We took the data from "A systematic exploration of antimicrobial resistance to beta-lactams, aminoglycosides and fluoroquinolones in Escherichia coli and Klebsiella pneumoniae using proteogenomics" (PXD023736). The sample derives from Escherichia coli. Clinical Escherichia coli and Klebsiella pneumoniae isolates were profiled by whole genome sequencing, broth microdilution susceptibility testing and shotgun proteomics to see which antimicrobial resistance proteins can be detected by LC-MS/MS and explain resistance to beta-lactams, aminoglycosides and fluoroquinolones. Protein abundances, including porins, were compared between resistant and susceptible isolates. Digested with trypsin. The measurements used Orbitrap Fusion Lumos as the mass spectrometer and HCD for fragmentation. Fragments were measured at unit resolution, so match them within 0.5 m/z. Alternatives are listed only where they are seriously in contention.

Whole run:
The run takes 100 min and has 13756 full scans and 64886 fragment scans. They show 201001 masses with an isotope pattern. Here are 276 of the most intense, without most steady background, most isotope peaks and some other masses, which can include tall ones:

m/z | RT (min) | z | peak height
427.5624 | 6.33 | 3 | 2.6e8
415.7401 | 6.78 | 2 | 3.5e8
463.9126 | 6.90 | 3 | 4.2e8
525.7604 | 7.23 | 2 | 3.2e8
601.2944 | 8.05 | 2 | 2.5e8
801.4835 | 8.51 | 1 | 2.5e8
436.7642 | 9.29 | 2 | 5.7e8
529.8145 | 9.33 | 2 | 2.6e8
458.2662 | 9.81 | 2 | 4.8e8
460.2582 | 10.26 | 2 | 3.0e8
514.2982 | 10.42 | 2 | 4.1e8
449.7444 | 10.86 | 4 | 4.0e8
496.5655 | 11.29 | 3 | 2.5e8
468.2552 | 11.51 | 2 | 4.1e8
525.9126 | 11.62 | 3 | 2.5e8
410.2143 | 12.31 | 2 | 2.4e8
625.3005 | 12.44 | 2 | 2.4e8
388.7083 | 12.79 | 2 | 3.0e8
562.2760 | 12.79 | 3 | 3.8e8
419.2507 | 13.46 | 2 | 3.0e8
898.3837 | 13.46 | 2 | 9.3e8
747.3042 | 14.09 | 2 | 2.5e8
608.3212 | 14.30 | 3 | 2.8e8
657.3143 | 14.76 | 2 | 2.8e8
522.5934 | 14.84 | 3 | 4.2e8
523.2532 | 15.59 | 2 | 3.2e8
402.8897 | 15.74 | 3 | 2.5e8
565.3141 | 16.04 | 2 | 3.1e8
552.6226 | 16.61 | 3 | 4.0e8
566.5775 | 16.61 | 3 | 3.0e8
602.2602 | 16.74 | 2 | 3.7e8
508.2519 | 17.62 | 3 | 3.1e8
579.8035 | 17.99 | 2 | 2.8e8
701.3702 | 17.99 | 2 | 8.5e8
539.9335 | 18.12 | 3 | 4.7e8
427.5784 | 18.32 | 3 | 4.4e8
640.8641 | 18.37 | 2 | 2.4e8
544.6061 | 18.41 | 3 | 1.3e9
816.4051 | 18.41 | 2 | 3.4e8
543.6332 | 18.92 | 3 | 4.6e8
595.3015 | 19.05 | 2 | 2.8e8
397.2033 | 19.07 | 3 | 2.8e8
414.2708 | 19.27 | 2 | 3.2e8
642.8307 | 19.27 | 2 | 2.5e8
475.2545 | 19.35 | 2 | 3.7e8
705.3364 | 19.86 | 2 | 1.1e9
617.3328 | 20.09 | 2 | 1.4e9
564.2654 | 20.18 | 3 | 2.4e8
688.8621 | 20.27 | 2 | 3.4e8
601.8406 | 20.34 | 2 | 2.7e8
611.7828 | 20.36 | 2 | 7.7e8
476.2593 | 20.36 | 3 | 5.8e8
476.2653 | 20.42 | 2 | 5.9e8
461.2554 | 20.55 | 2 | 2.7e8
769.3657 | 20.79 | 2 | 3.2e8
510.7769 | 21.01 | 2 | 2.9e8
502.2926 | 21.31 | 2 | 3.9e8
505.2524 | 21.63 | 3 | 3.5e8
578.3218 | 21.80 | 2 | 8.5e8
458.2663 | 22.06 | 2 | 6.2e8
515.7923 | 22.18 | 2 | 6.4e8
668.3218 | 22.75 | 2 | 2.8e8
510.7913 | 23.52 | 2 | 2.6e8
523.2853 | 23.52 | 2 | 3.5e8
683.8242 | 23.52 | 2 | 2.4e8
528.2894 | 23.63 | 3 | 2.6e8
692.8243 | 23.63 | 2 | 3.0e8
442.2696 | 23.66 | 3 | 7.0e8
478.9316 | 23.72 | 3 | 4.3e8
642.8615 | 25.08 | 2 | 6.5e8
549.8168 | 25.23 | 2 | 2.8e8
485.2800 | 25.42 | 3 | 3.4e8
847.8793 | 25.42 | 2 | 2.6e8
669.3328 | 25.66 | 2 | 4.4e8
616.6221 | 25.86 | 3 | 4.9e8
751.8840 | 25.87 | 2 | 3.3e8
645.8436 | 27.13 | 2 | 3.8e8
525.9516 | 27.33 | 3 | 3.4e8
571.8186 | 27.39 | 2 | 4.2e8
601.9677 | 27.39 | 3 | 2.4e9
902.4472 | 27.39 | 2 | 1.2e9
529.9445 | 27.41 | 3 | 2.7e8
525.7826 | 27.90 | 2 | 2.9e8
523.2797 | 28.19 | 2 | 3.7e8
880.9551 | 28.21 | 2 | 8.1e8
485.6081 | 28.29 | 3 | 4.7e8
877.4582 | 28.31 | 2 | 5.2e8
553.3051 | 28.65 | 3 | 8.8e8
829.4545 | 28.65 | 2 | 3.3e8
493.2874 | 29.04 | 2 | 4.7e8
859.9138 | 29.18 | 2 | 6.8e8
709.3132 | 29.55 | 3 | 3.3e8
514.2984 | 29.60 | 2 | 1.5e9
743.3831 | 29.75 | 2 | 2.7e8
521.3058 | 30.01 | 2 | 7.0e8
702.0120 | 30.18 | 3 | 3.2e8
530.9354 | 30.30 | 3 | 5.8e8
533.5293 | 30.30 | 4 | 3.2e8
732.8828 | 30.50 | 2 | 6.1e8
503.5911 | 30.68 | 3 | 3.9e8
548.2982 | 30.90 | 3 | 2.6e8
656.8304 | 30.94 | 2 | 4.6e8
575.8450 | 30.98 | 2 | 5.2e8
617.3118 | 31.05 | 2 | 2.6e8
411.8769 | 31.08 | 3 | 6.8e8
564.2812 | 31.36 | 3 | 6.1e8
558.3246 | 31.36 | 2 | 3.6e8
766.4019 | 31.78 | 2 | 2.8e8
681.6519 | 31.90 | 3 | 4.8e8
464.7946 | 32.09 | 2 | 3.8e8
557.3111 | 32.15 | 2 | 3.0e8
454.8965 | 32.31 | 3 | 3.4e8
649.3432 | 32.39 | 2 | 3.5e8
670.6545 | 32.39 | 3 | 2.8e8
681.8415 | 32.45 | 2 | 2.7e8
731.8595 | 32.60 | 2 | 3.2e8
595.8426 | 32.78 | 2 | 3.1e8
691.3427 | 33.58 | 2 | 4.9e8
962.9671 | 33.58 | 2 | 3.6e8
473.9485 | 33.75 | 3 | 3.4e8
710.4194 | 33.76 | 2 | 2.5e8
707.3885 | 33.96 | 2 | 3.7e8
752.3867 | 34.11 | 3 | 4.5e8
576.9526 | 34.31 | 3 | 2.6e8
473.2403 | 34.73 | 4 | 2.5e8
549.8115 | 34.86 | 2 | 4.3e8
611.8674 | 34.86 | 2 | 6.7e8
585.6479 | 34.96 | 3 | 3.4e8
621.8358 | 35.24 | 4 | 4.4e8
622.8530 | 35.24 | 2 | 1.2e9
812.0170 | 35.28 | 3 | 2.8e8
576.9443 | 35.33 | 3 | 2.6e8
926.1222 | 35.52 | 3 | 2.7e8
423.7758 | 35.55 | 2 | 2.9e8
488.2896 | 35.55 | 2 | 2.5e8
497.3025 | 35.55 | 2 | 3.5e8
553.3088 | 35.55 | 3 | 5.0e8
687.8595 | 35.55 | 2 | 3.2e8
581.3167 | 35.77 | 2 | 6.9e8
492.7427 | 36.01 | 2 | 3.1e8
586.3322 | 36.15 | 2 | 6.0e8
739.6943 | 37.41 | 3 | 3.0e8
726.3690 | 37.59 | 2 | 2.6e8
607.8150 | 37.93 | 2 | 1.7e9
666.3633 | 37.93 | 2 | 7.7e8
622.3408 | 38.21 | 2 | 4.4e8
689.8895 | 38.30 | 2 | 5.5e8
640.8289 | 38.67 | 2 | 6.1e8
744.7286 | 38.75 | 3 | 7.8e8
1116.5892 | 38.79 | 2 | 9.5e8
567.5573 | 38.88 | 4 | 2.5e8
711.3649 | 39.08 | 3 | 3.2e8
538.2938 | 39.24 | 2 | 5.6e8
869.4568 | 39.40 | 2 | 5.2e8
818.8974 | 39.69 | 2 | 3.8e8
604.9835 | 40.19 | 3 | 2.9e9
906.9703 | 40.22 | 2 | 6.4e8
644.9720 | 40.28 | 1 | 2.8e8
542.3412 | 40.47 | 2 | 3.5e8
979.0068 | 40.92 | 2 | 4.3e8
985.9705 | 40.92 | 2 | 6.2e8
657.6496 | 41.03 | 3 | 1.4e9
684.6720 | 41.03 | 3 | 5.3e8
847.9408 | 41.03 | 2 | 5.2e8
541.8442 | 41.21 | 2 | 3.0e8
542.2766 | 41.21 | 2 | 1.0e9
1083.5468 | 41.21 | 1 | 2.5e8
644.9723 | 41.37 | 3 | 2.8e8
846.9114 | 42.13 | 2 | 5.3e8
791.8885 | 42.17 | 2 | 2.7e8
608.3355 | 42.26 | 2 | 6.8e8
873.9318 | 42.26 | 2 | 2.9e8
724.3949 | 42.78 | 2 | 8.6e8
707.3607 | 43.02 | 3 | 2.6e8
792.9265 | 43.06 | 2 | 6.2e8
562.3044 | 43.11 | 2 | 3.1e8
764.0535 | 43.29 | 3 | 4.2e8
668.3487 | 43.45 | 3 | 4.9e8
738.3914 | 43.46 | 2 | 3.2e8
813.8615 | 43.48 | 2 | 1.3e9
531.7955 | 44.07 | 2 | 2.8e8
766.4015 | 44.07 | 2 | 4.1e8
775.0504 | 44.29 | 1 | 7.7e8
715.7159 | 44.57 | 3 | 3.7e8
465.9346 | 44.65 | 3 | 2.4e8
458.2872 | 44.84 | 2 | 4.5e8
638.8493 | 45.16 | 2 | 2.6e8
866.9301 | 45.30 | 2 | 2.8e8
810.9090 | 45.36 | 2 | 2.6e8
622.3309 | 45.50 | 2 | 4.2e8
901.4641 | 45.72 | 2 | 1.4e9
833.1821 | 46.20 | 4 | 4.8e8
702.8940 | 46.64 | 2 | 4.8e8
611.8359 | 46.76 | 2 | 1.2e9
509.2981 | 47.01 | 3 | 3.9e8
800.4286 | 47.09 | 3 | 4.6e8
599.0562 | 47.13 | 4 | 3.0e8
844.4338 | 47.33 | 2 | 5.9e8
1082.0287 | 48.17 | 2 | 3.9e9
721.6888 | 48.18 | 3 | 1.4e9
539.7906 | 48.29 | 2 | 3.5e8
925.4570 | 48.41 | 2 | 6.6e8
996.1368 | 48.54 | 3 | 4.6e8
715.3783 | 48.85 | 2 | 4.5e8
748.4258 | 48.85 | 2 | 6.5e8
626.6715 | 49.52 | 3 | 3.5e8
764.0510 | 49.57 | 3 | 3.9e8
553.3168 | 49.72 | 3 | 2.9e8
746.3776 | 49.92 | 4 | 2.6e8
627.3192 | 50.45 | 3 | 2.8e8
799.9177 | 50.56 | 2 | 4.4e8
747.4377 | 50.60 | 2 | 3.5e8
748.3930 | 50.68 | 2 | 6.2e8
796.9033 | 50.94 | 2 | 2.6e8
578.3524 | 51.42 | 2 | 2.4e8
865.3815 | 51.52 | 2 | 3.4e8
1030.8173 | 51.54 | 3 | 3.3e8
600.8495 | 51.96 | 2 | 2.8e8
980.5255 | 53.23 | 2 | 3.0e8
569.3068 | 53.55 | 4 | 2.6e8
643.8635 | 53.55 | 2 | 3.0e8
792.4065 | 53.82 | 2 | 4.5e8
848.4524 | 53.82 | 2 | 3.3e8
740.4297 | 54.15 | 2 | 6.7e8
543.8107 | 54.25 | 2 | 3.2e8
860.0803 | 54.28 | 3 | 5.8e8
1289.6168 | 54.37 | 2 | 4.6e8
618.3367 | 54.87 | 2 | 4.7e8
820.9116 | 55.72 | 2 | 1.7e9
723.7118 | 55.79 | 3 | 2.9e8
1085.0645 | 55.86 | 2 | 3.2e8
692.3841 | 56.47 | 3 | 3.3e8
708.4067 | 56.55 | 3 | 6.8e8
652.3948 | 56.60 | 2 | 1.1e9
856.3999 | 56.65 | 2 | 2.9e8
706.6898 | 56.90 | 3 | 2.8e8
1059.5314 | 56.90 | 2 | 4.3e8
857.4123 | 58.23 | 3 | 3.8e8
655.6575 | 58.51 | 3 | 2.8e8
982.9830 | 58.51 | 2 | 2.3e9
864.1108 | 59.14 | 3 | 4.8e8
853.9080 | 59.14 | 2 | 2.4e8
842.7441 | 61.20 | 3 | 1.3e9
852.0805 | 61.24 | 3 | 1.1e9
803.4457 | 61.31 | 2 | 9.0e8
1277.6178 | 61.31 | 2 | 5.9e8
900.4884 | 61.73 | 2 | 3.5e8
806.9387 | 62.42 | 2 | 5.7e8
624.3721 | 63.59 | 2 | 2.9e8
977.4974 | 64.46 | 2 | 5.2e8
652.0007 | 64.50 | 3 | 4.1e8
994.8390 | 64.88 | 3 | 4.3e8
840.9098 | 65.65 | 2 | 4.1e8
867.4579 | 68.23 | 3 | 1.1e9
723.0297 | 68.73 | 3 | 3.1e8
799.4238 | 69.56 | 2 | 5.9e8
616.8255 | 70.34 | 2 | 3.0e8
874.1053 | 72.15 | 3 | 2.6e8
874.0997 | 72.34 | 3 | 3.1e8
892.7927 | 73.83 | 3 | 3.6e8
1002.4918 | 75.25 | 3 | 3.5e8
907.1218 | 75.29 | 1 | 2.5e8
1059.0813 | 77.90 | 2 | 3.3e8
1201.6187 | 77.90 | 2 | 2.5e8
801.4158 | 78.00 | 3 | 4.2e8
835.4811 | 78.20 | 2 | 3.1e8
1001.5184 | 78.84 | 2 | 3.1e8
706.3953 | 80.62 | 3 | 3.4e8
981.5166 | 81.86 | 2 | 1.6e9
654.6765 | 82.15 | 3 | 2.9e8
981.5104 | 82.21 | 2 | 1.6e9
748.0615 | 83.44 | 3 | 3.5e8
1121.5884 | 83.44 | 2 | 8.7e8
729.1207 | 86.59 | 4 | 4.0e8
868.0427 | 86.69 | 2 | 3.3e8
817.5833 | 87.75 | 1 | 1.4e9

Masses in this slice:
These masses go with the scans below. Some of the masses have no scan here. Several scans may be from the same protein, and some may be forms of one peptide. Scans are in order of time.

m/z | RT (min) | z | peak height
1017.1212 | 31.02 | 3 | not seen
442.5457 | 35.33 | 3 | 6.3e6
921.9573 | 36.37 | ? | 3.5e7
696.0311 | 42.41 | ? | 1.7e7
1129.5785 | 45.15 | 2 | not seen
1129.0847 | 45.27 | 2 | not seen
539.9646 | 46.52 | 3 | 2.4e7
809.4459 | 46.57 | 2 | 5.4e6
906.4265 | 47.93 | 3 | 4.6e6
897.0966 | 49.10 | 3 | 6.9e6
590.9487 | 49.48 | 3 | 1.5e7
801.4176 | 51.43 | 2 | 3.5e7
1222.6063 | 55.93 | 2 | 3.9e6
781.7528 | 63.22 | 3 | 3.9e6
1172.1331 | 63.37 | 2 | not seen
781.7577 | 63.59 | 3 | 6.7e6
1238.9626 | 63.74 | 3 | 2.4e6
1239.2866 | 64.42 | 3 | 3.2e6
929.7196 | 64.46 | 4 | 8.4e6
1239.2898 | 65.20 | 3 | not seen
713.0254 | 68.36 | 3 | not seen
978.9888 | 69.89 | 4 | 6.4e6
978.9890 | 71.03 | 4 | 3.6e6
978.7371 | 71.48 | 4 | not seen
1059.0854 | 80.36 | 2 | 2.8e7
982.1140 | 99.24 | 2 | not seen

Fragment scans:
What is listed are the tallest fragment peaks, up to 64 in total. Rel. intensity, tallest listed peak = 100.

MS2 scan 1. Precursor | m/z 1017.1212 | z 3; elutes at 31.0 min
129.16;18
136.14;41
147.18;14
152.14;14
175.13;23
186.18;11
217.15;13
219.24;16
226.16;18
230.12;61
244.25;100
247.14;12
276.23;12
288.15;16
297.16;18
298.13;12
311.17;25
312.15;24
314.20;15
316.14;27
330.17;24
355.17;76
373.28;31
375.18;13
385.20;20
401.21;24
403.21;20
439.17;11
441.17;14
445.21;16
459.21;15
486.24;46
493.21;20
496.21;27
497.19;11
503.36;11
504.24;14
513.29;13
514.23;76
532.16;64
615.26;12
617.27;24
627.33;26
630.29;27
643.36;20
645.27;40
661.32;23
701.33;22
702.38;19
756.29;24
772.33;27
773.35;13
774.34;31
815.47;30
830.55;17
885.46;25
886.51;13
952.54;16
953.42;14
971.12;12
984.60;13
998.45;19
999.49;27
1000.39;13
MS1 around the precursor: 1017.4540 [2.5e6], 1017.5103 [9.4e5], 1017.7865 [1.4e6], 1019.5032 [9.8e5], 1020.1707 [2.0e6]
Putative peptide: YM[Oxidation]QGQVTADVSQM[Oxidation]AEDQHLLAAHC[Carbamidomethyl]DAK
Probability: 90%
Assigned peaks:
  147.18 y1
  493.21 y4
  247.14 y4 2+
  630.29 y5
  701.33 y6
  772.33 y7
  885.46 y8
  998.45 y9
  971.12 y17 2+
  311.17 b2
  439.17 b3
  496.21 b4
  129.16 y1-H2O
  136.14 imm. Y
  497.19 b4 isotope
  773.35 y7 isotope
  886.51 y8 isotope

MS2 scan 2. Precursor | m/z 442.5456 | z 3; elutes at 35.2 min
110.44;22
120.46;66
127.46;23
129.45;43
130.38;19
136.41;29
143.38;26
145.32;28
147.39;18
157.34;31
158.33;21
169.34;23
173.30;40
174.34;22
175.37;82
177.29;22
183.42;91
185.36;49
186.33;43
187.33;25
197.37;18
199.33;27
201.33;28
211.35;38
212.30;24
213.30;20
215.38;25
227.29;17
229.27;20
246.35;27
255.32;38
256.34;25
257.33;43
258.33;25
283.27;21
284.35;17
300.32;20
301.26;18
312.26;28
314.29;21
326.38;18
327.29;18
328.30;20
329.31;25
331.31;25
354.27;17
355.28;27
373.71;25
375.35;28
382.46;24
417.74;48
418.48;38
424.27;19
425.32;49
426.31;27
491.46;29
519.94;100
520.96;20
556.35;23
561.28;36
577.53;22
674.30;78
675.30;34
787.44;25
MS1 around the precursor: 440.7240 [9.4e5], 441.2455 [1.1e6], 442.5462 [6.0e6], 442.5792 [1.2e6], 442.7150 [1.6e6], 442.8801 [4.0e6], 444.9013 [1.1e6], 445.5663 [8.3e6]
Putative peptide: DGDGFAW[Trp->Kynurenin]IERR
Probability: 90%
Assigned peaks:
  175.37 y1
  331.31 y2
  382.46 y5 2+
  255.32 y5 3+
  417.74 y6 2+
  491.46 y7 2+
  519.94 y8 2+
  577.53 y9 2+
  556.35 y4-NH3
  173.30 b2 or b4 2+

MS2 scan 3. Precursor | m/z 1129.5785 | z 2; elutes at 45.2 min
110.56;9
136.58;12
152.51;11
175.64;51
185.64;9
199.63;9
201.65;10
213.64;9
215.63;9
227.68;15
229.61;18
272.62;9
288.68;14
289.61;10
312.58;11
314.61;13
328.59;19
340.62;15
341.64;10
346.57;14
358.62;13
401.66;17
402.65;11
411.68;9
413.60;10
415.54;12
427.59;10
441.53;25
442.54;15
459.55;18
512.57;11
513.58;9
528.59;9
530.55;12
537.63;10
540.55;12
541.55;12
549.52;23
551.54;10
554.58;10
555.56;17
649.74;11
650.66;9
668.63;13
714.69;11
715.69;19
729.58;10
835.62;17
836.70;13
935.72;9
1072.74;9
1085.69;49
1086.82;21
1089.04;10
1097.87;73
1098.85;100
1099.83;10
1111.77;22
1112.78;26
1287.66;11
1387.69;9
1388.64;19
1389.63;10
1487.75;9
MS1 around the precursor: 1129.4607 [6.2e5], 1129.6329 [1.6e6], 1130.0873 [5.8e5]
Putative peptide: IDETIAQVTGSAHVGN[Deamidated]LYVNR
Probability: 80%
Assigned peaks:
  551.54 y4
  935.72 y8
  1072.74 y9
  229.61 b2
  358.62 b3
  459.55 b4
  340.62 b3-H2O
  441.53 b4-H2O
  554.58 b5-H2O
  1097.87 b11-H2O
  1098.85 b11-NH3
  110.56 imm. H
  1099.83 b11-NH3 isotope

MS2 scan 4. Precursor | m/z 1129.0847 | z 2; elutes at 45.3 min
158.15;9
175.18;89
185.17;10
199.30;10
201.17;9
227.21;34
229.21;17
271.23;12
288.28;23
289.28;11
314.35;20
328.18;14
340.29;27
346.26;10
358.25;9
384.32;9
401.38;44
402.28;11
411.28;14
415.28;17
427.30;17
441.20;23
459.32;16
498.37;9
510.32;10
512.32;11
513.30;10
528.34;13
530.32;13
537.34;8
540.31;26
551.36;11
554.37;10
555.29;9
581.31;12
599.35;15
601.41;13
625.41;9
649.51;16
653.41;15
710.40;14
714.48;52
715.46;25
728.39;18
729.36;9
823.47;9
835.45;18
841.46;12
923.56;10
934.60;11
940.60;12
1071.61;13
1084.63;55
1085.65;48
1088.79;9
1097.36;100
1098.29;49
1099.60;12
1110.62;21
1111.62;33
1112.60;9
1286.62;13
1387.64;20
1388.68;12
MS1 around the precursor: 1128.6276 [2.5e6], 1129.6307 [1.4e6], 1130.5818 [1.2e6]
Putative peptide: IDETIAQVTGSAHVGNLYVNR
Probability: 99%
Assigned peaks:
  175.18 y1
  551.36 y4
  835.45 y7
  934.60 y8
  1071.61 y9
  1286.62 y12
  1387.64 y13
  229.21 b2
  358.25 b3
  459.32 b4
  158.15 y1-NH3
  271.23 y2-H2O
  340.29 b3-H2O
  441.20 b4-H2O
  554.37 b5-H2O
  625.41 b6-H2O
  201.17 a2
  1388.68 y13 isotope

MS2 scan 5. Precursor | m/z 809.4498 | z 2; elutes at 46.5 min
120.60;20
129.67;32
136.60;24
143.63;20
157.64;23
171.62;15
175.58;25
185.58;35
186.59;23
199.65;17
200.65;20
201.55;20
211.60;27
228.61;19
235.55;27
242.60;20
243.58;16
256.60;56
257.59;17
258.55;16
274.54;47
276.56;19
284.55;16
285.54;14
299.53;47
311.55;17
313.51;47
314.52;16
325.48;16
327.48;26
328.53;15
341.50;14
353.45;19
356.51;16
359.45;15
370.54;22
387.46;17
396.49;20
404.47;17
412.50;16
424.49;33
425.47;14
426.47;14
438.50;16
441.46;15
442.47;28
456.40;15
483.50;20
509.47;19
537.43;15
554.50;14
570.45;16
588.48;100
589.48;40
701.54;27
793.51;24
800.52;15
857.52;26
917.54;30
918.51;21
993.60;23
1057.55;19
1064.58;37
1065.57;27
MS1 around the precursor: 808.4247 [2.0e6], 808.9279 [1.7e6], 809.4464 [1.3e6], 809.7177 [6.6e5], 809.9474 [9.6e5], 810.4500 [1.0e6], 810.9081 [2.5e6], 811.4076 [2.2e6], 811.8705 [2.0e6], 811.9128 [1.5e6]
Putative peptide: AALANLFSELPSKEK
Probability: 65%
Could also be: AALANIFSELPSKEK, probability 35%
Assigned peaks (best match):
  404.47 y3
  588.48 y5
  1064.58 y9
  327.48 b4
  441.46 b5
  554.50 b6
  570.45 y5-H2O
  537.43 b6-NH3
  701.54 y6 or b7
  917.54 y8 or b9
  800.52 precursor-H2O 2+
  589.48 y5 isotope
  1065.57 y9 isotope

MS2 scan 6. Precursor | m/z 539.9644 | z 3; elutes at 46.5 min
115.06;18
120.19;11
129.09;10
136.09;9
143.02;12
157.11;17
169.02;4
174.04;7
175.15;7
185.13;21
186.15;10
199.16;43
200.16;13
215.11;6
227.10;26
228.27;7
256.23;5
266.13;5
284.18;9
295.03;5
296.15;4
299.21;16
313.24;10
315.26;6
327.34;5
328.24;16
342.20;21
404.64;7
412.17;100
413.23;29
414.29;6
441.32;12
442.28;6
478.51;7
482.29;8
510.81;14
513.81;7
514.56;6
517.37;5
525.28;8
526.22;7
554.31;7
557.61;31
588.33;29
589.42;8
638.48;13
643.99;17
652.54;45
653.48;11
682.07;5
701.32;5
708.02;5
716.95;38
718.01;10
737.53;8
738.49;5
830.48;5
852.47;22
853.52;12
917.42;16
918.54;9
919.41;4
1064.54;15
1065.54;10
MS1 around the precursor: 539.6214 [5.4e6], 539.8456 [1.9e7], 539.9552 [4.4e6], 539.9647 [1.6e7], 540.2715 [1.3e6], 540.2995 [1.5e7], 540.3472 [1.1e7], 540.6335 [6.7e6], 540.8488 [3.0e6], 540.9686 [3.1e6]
Putative peptide: AALANLFSELPSKEK
Probability: 65%
Could also be: AALANIFSELPSKEK, probability 35%
Assigned peaks (best match):
  588.33 y5
  830.48 y7
  1064.54 y9
  682.07 y12 2+
  143.02 b2
  256.23 b3
  441.32 b5
  554.31 b6
  129.09 y1-H2O
  115.06 a2
  299.21 a4
  917.42 y8 or b9
  120.19 imm. F
  1065.54 y9 isotope

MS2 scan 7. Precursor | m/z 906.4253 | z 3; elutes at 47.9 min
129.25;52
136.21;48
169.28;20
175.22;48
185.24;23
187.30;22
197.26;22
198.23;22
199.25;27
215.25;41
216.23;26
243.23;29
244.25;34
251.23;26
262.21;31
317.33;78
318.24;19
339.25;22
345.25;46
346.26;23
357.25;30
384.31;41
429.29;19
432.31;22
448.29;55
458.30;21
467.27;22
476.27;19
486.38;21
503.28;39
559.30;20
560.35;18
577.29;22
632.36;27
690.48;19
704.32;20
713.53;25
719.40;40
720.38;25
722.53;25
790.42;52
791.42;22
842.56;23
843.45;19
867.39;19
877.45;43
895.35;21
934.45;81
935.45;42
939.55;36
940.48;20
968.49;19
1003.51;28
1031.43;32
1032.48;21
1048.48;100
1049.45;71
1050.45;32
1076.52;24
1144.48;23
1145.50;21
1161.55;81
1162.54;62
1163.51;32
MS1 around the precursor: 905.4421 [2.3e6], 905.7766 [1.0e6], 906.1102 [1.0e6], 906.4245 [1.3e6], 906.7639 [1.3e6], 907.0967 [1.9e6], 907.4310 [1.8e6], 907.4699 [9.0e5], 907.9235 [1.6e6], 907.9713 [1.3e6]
Putative peptide: IEKDW[Dioxidation]YTLM[Oxidation]NTIINGSASEADAAR
Probability: 85%
Assigned peaks:
  175.22 y1
  317.33 y3
  432.31 y4
  503.28 y5
  632.36 y6
  719.40 y7
  790.42 y8
  877.45 y9
  934.45 y10
  1048.48 y11
  1161.55 y12
  243.23 b2
  486.38 b4
  704.32 b5
  867.39 b6
  968.49 b7
  722.53 b11 2+
  215.25 a2
  458.30 a4
  136.21 imm. Y
  791.42 y8 isotope
  935.45 y10 isotope
  1049.45 y11 isotope
  1162.54 y12 isotope

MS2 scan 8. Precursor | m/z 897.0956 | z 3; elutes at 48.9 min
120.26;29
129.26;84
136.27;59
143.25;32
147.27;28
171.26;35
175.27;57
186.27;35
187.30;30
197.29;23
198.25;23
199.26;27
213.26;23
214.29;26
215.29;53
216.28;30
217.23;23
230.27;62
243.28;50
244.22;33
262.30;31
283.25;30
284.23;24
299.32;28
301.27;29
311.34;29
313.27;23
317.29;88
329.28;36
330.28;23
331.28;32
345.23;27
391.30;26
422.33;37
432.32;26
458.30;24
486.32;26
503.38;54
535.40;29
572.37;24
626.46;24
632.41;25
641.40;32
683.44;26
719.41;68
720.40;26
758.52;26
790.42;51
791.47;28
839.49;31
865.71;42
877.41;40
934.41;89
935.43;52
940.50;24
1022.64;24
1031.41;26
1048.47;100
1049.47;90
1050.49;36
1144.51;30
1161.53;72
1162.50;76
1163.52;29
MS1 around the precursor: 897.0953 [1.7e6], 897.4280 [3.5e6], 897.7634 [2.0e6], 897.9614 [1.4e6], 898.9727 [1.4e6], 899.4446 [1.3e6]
Relative to scan 7, this peptide measures about 27.99 Da lighter. Shared peaks include scan 7's y5, y6, y7, y8, y9, y10, y11 and y12. Moved by the same mass: scan 7's b6 to 839.49, b7 to 940.50.
Putative peptide: IEKDW[Trp->Kynurenin]YTLM[Oxidation]NTIINGSASEADAAR
Probability: 85%
Assigned peaks:
  175.27 y1
  317.29 y3
  432.32 y4
  503.38 y5
  632.41 y6
  719.41 y7
  790.42 y8
  877.41 y9
  934.41 y10
  1048.47 y11
  1161.53 y12
  243.28 b2
  186.27 b3 2+
  486.32 b4
  839.49 b6
  940.50 b7
  299.32 y3-H2O
  1031.41 y11-NH3
  572.37 y12-H2O 2+
  215.29 a2
  458.30 a4
  136.27 imm. Y
  720.40 y7 isotope
  791.47 y8 isotope
  935.43 y10 isotope

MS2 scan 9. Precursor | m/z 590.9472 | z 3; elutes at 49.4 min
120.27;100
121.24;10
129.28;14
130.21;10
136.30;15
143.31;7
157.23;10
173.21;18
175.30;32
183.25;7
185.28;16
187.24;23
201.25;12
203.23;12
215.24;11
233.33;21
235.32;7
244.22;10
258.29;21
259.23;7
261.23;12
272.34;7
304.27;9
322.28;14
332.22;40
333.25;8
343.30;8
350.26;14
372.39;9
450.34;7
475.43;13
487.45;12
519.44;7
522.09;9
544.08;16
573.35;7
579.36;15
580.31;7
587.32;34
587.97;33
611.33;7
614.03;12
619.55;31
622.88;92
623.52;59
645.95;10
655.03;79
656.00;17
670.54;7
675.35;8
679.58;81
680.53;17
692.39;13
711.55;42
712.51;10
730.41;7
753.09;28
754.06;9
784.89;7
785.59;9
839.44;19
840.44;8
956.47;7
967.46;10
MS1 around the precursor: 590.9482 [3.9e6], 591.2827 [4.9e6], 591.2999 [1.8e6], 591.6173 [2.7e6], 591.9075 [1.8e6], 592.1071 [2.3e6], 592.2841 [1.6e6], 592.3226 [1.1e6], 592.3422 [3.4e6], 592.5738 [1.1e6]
Putative peptide: DSFLASLTEAEREM[Oxidation]R
Probability: 99%
Assigned peaks:
  175.30 y1
  519.44 y8 2+
  619.55 y10 2+
  655.03 y11 2+
  711.55 y12 2+
  784.89 y13 2+
  203.23 b2
  350.26 b3
  645.95 y11-H2O 2+
  332.22 b3-H2O
  304.27 y4 2+ or y2-H2O
  322.28 y2 or a3
  120.27 imm. F

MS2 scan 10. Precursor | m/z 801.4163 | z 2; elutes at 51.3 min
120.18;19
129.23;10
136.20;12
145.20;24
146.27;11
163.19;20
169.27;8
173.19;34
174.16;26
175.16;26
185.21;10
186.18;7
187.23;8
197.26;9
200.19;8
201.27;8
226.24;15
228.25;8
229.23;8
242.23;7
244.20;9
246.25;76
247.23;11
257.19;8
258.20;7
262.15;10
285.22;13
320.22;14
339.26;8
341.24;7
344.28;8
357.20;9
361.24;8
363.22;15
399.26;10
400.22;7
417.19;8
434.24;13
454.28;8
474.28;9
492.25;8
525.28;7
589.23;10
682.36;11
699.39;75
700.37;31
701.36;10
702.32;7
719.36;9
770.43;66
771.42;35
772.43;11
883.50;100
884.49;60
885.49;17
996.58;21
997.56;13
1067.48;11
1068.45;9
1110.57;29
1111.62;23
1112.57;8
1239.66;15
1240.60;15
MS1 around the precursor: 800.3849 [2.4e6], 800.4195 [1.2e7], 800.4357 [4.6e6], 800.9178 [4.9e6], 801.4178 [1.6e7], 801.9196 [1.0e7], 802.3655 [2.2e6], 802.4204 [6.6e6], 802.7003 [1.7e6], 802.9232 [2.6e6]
Putative peptide: TAW[Trp->Kynurenin]ENIIAPQLDAR
Probability: 90%
Assigned peaks:
  175.16 y1
  246.25 y2
  361.24 y3
  474.28 y4
  699.39 y6
  770.43 y7
  883.50 y8
  996.58 y9
  1239.66 y11
  173.19 b2
  363.22 b3
  492.25 b4
  719.36 b6
  228.25 y2-H2O
  682.36 y6-NH3
  589.23 b5-NH3
  145.20 a2
  1110.57 y10 or b10-H2O
  700.37 y6 isotope
  771.42 y7 isotope
  884.49 y8 isotope
  997.56 y9 isotope

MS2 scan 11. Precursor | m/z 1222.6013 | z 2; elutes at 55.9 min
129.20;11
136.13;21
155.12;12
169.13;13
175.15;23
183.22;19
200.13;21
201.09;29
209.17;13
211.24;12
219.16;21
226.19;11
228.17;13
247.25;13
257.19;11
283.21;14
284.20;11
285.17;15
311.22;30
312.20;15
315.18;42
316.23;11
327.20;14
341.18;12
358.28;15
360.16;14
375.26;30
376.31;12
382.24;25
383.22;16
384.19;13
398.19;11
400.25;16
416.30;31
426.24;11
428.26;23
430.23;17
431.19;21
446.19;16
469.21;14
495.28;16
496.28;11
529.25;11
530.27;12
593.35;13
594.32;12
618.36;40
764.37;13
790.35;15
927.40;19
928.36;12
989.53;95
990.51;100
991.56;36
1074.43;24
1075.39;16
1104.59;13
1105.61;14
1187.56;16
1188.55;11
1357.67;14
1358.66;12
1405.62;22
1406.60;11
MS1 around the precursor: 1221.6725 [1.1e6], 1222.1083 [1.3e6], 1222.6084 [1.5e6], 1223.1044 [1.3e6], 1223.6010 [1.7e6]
Putative peptide: AENITAQPFDAVIFHGDSDQLR
Probability: 99%
Assigned peaks:
  175.15 y1
  416.30 y3
  618.36 y5
  790.35 y7
  927.40 y8
  1074.43 y9
  1187.56 y10
  1357.67 y12
  201.09 b2
  315.18 b3
  428.26 b4
  529.25 b5
  398.19 y3-H2O
  400.25 a4
  928.36 y8 isotope
  1075.39 y9 isotope
  1188.55 y10 isotope
  1358.66 y12 isotope

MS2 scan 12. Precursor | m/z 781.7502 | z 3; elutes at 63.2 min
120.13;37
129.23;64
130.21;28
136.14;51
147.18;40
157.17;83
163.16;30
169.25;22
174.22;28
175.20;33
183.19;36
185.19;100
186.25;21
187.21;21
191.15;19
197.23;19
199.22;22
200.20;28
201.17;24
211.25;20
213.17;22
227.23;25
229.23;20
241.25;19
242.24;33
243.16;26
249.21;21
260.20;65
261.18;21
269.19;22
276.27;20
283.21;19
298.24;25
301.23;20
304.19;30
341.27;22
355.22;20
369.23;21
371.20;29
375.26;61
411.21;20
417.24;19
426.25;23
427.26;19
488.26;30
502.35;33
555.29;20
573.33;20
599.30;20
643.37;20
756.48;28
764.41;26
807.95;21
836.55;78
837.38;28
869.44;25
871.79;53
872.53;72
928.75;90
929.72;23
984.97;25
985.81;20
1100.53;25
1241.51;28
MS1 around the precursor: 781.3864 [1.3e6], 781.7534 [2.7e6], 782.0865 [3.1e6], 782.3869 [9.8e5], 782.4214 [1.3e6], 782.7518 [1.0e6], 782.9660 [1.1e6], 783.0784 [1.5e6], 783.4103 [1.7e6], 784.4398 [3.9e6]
Putative peptide: ALW[Trp->Kynurenin]LLAGSASRLPEAGEDLELK
Probability: 90%
Assigned peaks:
  147.18 y1
  260.20 y2
  502.35 y4
  1100.53 y10
  764.41 y14 2+
  807.95 y15 2+
  836.55 y16 2+
  871.79 y17 2+
  928.75 y18 2+
  984.97 y19 2+
  185.19 b2
  375.26 b3
  488.26 b4
  129.23 y1-H2O
  242.24 y2-H2O
  869.44 b9-H2O
  157.17 a2

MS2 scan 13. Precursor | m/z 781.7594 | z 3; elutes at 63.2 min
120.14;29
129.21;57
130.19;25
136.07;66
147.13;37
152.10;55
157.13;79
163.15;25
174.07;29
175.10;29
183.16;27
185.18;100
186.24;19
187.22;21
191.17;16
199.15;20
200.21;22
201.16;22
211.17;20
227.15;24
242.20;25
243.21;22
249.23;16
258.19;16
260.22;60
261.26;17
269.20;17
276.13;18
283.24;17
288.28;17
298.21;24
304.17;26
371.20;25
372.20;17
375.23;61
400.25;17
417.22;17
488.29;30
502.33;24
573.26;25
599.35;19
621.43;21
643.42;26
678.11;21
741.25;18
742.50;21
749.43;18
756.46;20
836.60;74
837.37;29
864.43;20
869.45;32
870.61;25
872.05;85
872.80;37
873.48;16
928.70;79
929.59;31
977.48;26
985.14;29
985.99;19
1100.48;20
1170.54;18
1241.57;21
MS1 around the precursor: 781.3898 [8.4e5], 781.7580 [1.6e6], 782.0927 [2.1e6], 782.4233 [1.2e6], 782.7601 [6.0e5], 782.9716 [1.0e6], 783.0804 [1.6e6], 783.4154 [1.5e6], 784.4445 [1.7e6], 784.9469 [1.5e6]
Putative peptide: ALW[Trp->Kynurenin]LLAGSASRLPEAGEDLELK
Probability: 40%
Assigned peaks:
  147.13 y1
  260.22 y2
  502.33 y4
  1100.48 y10
  836.60 y16 2+
  872.05 y17 2+
  928.70 y18 2+
  985.14 y19 2+
  185.18 b2
  375.23 b3
  488.29 b4
  864.43 b17 2+
  129.21 y1-H2O
  242.20 y2-H2O
  371.20 y3-H2O
  599.35 y5-H2O
  869.45 b9-H2O
  157.13 a2

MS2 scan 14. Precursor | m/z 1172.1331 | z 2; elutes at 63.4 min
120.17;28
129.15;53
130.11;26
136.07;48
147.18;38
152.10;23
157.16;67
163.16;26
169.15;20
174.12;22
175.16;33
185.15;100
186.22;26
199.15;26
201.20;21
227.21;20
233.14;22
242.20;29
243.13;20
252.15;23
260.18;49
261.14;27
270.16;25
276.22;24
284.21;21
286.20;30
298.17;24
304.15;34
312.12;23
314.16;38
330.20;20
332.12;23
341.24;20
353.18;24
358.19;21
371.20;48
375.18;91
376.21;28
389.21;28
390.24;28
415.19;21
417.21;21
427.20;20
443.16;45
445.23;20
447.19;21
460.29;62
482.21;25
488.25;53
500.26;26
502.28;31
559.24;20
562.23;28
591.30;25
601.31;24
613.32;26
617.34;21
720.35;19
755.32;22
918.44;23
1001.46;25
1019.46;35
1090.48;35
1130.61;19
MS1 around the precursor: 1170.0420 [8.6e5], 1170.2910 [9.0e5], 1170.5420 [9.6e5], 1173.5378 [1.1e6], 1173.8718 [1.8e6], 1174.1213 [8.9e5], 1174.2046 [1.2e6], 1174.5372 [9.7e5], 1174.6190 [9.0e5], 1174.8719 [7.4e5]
Putative peptide: ALW[Trp->Kynurenin]LLAGSASRLPEAGEDLELK
Probability: 40%
Assigned peaks:
  147.18 y1
  260.18 y2
  389.21 y3
  502.28 y4
  617.34 y5
  185.15 b2
  375.18 b3
  488.25 b4
  601.31 b5
  1130.61 b11
  129.15 y1-H2O
  242.20 y2-H2O
  371.20 y3-H2O
  157.16 a2
  460.29 a4
  376.21 b3 isotope

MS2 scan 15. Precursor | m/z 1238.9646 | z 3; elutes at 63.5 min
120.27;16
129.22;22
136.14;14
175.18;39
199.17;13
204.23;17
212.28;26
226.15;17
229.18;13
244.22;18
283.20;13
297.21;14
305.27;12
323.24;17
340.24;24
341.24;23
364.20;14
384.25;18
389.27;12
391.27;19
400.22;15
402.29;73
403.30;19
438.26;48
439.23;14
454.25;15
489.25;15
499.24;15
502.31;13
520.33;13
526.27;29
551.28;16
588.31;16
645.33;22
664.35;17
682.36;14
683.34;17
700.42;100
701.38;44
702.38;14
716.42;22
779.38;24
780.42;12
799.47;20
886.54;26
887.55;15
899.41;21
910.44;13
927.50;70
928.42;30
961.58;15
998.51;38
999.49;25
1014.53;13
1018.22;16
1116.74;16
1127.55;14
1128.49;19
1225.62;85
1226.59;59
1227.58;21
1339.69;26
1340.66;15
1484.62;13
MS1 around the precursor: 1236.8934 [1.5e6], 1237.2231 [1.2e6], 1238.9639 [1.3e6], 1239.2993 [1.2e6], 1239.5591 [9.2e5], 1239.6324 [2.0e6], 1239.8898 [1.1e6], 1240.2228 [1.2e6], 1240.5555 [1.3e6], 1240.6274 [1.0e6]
Putative peptide: GVSFEIEHVEKDNPPQDLIDLNPNQSVPTLVDR
Probability: 99%
Assigned peaks:
  175.18 y1
  389.27 y3
  502.31 y4
  700.42 y6
  799.47 y7
  400.22 y7 2+
  886.54 y8
  1014.53 y9
  1128.49 y10
  1225.62 y11
  1339.69 y12
  244.22 b3
  391.27 b4
  520.33 b5
  899.41 b8
  998.51 b9
  1127.55 b10
  1484.62 b13
  961.58 b17 2+
  1018.22 b18 2+
  682.36 y6-H2O
  683.34 y6-NH3
  226.15 b3-H2O
  701.38 y6 isotope
  887.55 y8 isotope
  999.49 b9 isotope
  1226.59 y11 isotope
  1340.66 y12 isotope

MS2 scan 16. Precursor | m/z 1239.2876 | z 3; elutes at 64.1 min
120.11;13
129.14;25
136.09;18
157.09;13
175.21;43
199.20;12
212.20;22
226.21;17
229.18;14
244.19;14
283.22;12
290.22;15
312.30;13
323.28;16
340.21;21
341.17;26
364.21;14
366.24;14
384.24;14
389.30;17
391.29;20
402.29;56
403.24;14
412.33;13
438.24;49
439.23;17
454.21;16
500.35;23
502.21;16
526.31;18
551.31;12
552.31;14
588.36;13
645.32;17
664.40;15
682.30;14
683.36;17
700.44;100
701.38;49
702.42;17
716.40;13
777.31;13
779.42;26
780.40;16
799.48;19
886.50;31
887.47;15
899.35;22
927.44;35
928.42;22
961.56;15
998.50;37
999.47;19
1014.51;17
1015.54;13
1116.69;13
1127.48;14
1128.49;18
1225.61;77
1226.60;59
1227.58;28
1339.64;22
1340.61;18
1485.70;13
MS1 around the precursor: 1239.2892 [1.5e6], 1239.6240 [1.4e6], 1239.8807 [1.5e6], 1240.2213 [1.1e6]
Putative peptide: GVSFEIEHVEKDN[Deamidated]PPQDLIDLNPNQSVPTLVDR
Probability: 40%
Could also be: GVSFEIEHVEKDNPPQDLIDLN[Deamidated]PNQSVPTLVDR, probability 20%; GVSFEIEHVEKDNPPQDLIDLNPN[Deamidated]QSVPTLVDR, probability 10%; GVSFEIEHVEKDNPPQ[Deamidated]DLIDLNPNQSVPTLVDR, probability 5%
Assigned peaks (best match):
  175.21 y1
  290.22 y2
  389.30 y3
  502.21 y4
  700.44 y6
  799.48 y7
  886.50 y8
  1014.51 y9
  1128.49 y10
  1225.61 y11
  1339.64 y12
  157.09 b2
  244.19 b3
  391.29 b4
  899.35 b8
  998.50 b9
  1127.48 b10
  1485.70 b13
  682.30 y6-H2O
  683.36 y6-NH3
  226.21 b3-H2O
  129.14 a2
  120.11 imm. F
  701.38 y6 isotope
  887.47 y8 isotope
  999.47 b9 isotope
  1015.54 y9 isotope
  1226.60 y11 isotope
  1340.61 y12 isotope

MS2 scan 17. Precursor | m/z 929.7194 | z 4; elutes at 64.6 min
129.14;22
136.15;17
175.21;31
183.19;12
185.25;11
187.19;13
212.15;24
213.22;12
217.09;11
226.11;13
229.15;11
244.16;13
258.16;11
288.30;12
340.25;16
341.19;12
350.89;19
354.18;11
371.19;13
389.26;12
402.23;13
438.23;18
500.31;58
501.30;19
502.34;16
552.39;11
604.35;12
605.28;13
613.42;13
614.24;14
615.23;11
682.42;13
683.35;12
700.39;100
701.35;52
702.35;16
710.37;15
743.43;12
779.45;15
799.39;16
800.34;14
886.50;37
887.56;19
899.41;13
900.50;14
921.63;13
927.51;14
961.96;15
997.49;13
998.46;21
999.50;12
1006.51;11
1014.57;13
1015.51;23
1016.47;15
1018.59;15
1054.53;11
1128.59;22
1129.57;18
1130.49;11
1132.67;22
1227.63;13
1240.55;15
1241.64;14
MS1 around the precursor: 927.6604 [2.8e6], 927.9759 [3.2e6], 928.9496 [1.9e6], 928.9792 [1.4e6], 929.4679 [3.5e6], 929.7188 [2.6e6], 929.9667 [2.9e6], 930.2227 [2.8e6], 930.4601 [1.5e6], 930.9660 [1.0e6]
Against scan 15, the neutral mass is about 0.98 Da heavier. Shared peaks include that scan's y1, y3, y4, y6, y7, y8, y9 and y10.
Putative peptide: GVSFEIEHVEKDN[Deamidated]PPQDLIDLNPNQSVPTLVDR
Probability: 70%
Could also be: GVSFEIEHVEKDNPPQ[Deamidated]DLIDLNPNQSVPTLVDR, probability 15%
Assigned peaks (best match):
  175.21 y1
  389.26 y3
  502.34 y4
  700.39 y6
  350.89 y6 2+
  799.39 y7
  886.50 y8
  1014.57 y9
  1128.59 y10
  613.42 y11 2+
  244.16 b3
  899.41 b8
  998.46 b9
  743.43 b13 2+
  961.96 b17 2+
  1018.59 b18 2+
  1132.67 b20 2+
  371.19 y3-H2O
  682.42 y6-H2O
  997.49 y9-NH3
  226.11 b3-H2O
  129.14 a2
  605.28 a6
  1227.63 a11
  701.35 y6 isotope
  887.56 y8 isotope
  999.50 b9 isotope
  1129.57 y10 isotope

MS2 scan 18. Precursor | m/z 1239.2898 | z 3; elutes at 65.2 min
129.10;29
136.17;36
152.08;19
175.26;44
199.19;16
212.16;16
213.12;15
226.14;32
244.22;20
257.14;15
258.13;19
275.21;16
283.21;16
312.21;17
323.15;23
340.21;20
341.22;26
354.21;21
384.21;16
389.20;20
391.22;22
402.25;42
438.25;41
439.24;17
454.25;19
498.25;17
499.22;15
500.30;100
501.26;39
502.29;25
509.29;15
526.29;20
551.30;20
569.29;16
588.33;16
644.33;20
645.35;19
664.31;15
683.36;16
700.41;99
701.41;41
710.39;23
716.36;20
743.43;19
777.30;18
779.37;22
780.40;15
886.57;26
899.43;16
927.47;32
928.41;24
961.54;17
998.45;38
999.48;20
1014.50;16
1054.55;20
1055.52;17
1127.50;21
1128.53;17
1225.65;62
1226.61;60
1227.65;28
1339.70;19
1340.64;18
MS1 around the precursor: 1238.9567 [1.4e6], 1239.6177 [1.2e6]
Putative peptide: GVSFEIEHVEKDNPPQDLIDLNPNQSVPTLVDR with an M+1 precursor
Probability: 45%
Could also be: GVSFEIEHVEKDN[Deamidated]PPQDLIDLNPNQSVPTLVDR, probability 30%; GVSFEIEHVEKDNPPQDLIDLN[Deamidated]PNQSVPTLVDR, probability 5%
Assigned peaks (best match):
  175.26 y1
  389.20 y3
  502.29 y4
  700.41 y6
  886.57 y8
  1014.50 y9
  1225.65 y11
  1339.70 y12
  244.22 b3
  391.22 b4
  899.43 b8
  998.45 b9
  1127.50 b10
  961.54 b17 2+
  683.36 y6-NH3
  226.14 b3-H2O
  129.10 a2
  701.41 y6 isotope
  999.48 b9 isotope
  1226.61 y11 isotope
  1340.64 y12 isotope

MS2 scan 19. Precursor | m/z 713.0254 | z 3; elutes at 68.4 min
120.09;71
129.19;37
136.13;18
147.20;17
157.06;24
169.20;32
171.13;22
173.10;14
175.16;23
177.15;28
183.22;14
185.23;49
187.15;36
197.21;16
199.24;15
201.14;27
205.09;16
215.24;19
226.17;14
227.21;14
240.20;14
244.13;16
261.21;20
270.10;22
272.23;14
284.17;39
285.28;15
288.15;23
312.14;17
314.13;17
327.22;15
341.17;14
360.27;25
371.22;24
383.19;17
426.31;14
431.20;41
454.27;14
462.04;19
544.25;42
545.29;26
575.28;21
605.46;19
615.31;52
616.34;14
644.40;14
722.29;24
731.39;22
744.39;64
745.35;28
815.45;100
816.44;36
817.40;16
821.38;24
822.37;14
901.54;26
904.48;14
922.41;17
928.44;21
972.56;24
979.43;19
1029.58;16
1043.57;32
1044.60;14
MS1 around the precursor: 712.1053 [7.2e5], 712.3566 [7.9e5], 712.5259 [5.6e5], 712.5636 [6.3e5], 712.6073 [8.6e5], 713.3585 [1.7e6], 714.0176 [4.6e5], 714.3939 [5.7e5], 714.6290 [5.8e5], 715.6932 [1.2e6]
Putative peptide: LM[Oxidation]GEQFVTGETIAEALANAR
Probability: 99%
Assigned peaks:
  175.16 y1
  360.27 y3
  431.20 y4
  544.25 y5
  615.31 y6
  744.39 y7
  815.45 y8
  928.44 y9
  1029.58 y10
  261.21 b2
  575.28 b5
  722.29 b6
  821.38 b7
  922.41 b8
  979.43 b9
  605.46 b11 2+
  157.06 y1-H2O
  120.09 imm. F
  616.34 y6 isotope
  745.35 y7 isotope
  816.44 y8 isotope
  822.37 b7 isotope

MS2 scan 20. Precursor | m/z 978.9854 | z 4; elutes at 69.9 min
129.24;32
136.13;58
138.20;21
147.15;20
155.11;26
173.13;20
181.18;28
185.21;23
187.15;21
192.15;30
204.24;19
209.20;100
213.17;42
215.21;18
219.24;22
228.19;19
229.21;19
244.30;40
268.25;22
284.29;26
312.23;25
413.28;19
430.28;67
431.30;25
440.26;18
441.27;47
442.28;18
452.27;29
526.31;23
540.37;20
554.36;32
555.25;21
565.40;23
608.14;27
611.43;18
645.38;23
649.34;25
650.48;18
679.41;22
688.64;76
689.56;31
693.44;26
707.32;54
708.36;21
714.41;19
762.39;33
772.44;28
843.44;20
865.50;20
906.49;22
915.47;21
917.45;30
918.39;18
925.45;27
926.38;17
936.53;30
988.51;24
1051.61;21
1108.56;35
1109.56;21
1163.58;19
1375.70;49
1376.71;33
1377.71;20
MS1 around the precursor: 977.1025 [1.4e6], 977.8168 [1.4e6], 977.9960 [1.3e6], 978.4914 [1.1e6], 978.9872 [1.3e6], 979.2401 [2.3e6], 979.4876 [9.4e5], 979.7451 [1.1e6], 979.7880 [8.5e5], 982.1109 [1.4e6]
Putative peptide: AHPDVELYTASIDQGLN[Deamidated]EHGYIIPGLGDAGDKIFGTK
Probability: 40%
Could also be: AHPDVELYTASIDQ[Deamidated]GLNEHGYIIPGLGDAGDKIFGTK, probability 15%; AHPDVELYTASIDQGLNEHGYIIPGLGDAGDKIFGTK with an M+1 precursor, probability 10%
Assigned peaks (best match):
  147.15 y1
  452.27 y4
  565.40 y5
  693.44 y6
  865.50 y8
  936.53 y9
  1051.61 y10
  526.31 y10 2+
  1108.56 y11
  611.43 y12 2+
  1375.70 y14
  688.64 y14 2+
  608.14 y18 3+
  209.20 b2
  649.34 b6
  762.39 b7
  925.45 b8
  707.32 b13 2+
  181.18 a2
  136.13 imm. Y
  926.38 b8 isotope
  1109.56 y11 isotope
  1376.71 y14 isotope

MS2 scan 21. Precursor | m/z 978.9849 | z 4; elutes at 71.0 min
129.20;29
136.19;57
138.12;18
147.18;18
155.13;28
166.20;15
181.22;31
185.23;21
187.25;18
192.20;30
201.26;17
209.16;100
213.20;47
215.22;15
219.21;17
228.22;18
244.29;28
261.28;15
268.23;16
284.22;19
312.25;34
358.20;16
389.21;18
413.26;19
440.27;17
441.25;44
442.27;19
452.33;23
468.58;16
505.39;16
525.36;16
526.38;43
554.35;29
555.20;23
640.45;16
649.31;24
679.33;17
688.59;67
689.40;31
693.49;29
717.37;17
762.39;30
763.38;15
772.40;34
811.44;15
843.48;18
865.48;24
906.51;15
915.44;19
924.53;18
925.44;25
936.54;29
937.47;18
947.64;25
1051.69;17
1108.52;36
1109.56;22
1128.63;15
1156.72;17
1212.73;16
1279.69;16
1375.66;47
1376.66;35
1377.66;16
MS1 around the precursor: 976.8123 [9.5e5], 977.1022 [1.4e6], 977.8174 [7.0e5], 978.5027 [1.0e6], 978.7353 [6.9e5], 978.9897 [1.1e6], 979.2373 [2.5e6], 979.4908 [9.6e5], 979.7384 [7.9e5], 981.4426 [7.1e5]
Putative peptide: AHPDVELYTASIDQGLN[Deamidated]EHGYIIPGLGDAGDKIFGTK
Probability: 45%
Could also be: AHPDVELYTASIDQGLNEHGYIIPGLGDAGDKIFGTK with an M+1 precursor, probability 20%; AHPDVELYTASIDQ[Deamidated]GLNEHGYIIPGLGDAGDKIFGTK, probability 20%
Assigned peaks (best match):
  147.18 y1
  452.33 y4
  693.49 y6
  865.48 y8
  936.54 y9
  1051.69 y10
  526.38 y10 2+
  1108.52 y11
  1375.66 y14
  688.59 y14 2+
  209.16 b2
  649.31 b6
  762.39 b7
  925.44 b8
  1156.72 b21 2+
  129.20 y1-H2O
  1279.69 b12-H2O
  181.22 a2
  136.19 imm. Y
  763.38 b7 isotope
  937.47 y9 isotope
  1109.56 y11 isotope
  1376.66 y14 isotope

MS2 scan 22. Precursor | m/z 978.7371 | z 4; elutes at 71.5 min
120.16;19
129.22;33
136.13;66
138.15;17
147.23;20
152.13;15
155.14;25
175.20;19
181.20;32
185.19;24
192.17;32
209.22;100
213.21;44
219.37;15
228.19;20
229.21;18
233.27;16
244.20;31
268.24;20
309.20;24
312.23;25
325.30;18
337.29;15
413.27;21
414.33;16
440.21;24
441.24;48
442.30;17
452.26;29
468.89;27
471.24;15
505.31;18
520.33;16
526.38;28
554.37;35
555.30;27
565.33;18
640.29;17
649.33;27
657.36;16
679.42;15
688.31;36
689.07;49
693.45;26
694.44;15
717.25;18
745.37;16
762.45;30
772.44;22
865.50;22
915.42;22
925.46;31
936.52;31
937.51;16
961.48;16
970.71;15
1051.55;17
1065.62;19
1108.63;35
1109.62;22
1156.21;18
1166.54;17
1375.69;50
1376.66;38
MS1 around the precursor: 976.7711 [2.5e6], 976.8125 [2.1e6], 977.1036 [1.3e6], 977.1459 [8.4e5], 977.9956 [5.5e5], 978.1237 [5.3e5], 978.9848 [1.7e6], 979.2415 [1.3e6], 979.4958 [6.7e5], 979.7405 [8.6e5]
Putative peptide: AHPDVELYTASIDQGLNEHGYIIPGLGDAGDKIFGTK
Probability: 99%
Assigned peaks:
  147.23 y1
  452.26 y4
  565.33 y5
  693.45 y6
  865.50 y8
  936.52 y9
  468.89 y9 2+
  1051.55 y10
  526.38 y10 2+
  1108.63 y11
  1375.69 y14
  688.31 y14 2+
  772.44 y22 3+
  209.22 b2
  520.33 b5
  649.33 b6
  325.30 b6 2+
  762.45 b7
  925.46 b8
  1156.21 b21 2+
  129.22 y1-H2O
  1166.54 b11-H2O
  1065.62 b20-H2O 2+
  181.20 a2
  120.16 imm. F
  136.13 imm. Y
  694.44 y6 isotope
  937.51 y9 isotope
  1109.62 y11 isotope
  1376.66 y14 isotope

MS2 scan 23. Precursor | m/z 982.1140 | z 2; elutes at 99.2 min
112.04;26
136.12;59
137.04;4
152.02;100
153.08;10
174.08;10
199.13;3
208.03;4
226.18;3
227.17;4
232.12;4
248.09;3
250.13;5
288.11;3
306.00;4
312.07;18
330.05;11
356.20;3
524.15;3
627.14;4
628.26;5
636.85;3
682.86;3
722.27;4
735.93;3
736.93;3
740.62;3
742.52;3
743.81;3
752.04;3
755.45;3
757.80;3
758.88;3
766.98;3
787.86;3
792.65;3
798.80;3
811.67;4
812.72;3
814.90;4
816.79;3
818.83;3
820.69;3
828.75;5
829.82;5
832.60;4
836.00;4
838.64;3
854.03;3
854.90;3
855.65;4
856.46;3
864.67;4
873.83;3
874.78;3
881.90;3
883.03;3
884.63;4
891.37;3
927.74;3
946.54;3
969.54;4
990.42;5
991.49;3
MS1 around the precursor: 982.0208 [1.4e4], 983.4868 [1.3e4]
Putative peptide: none found

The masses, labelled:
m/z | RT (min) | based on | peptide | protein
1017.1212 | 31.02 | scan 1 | YM[Oxidation]QGQVTADVSQM[Oxidation]AEDQHLLAAHC[Carbamidomethyl]DAK | ygfZ
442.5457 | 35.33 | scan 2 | DGDGFAW[Trp->Kynurenin]IERR | ygfZ
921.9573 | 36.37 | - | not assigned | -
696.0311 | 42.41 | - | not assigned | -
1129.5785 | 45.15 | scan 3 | IDETIAQVTGSAHVGN[Deamidated]LYVNR (uncertain) | putA, if the peptide is right
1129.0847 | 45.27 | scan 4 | IDETIAQVTGSAHVGNLYVNR | putA
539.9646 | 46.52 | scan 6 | AALANLFSELPSKEK (I or L uncertain) | ygfZ
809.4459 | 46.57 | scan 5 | AALANLFSELPSKEK (I or L uncertain) | ygfZ
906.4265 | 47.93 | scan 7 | IEKDW[Dioxidation]YTLM[Oxidation]NTIINGSASEADAAR | sspA
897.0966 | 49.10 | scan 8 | IEKDW[Trp->Kynurenin]YTLM[Oxidation]NTIINGSASEADAAR | sspA
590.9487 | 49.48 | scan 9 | DSFLASLTEAEREM[Oxidation]R | sspA
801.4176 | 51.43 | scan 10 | TAW[Trp->Kynurenin]ENIIAPQLDAR | moaB
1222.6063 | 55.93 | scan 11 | AENITAQPFDAVIFHGDSDQLR | putA
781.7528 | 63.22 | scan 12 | ALW[Trp->Kynurenin]LLAGSASRLPEAGEDLELK | ygfZ
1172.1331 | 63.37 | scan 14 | ALW[Trp->Kynurenin]LLAGSASRLPEAGEDLELK (only a guess) | ygfZ, if the peptide is right
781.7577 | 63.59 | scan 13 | ALW[Trp->Kynurenin]LLAGSASRLPEAGEDLELK (only a guess) | ygfZ, if the peptide is right
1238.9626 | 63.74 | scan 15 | GVSFEIEHVEKDNPPQDLIDLNPNQSVPTLVDR | sspA
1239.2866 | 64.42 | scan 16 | GVSFEIEHVEKDN[Deamidated]PPQDLIDLNPNQSVPTLVDR (only a guess) | sspA, if the peptide is right
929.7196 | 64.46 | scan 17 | GVSFEIEHVEKDN[Deamidated]PPQDLIDLNPNQSVPTLVDR (site uncertain) | sspA
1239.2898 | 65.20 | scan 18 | GVSFEIEHVEKDNPPQDLIDLNPNQSVPTLVDR with an M+1 precursor (modification uncertain) | sspA
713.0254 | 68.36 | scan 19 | LM[Oxidation]GEQFVTGETIAEALANAR | putA
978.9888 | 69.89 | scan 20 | AHPDVELYTASIDQGLN[Deamidated]EHGYIIPGLGDAGDKIFGTK (only a guess) | upp, if the peptide is right
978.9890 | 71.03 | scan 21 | AHPDVELYTASIDQGLN[Deamidated]EHGYIIPGLGDAGDKIFGTK (modification uncertain) | upp
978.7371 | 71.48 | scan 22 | AHPDVELYTASIDQGLNEHGYIIPGLGDAGDKIFGTK | upp
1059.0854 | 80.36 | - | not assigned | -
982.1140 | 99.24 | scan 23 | not assigned | -

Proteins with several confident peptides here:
- Scans 1, 2, 5, 6 and 12: 4 peptides of tRNA-modifying protein YgfZ (ygfZ, P0ADE8). These scans cover residues 40-66, 78-88, 127-141 and 247-268 of its 326 residues. Scans 13 and 14 may belong here too.
- Scans 4, 11 and 19: 3 peptides of Bifunctional protein PutA (putA, P09546). These scans cover residues 254-273, 1056-1076 and 1245-1266 of its 1320 residues. Scan 3 may belong here too.
- Scans 7, 8, 9, 15, 17 and 18: 3 peptides of Stringent starvation protein A (sspA, P0ACA5). These scans cover residues 33-65, 106-129 and 194-208 of its 212 residues. Scan 16 may belong here too.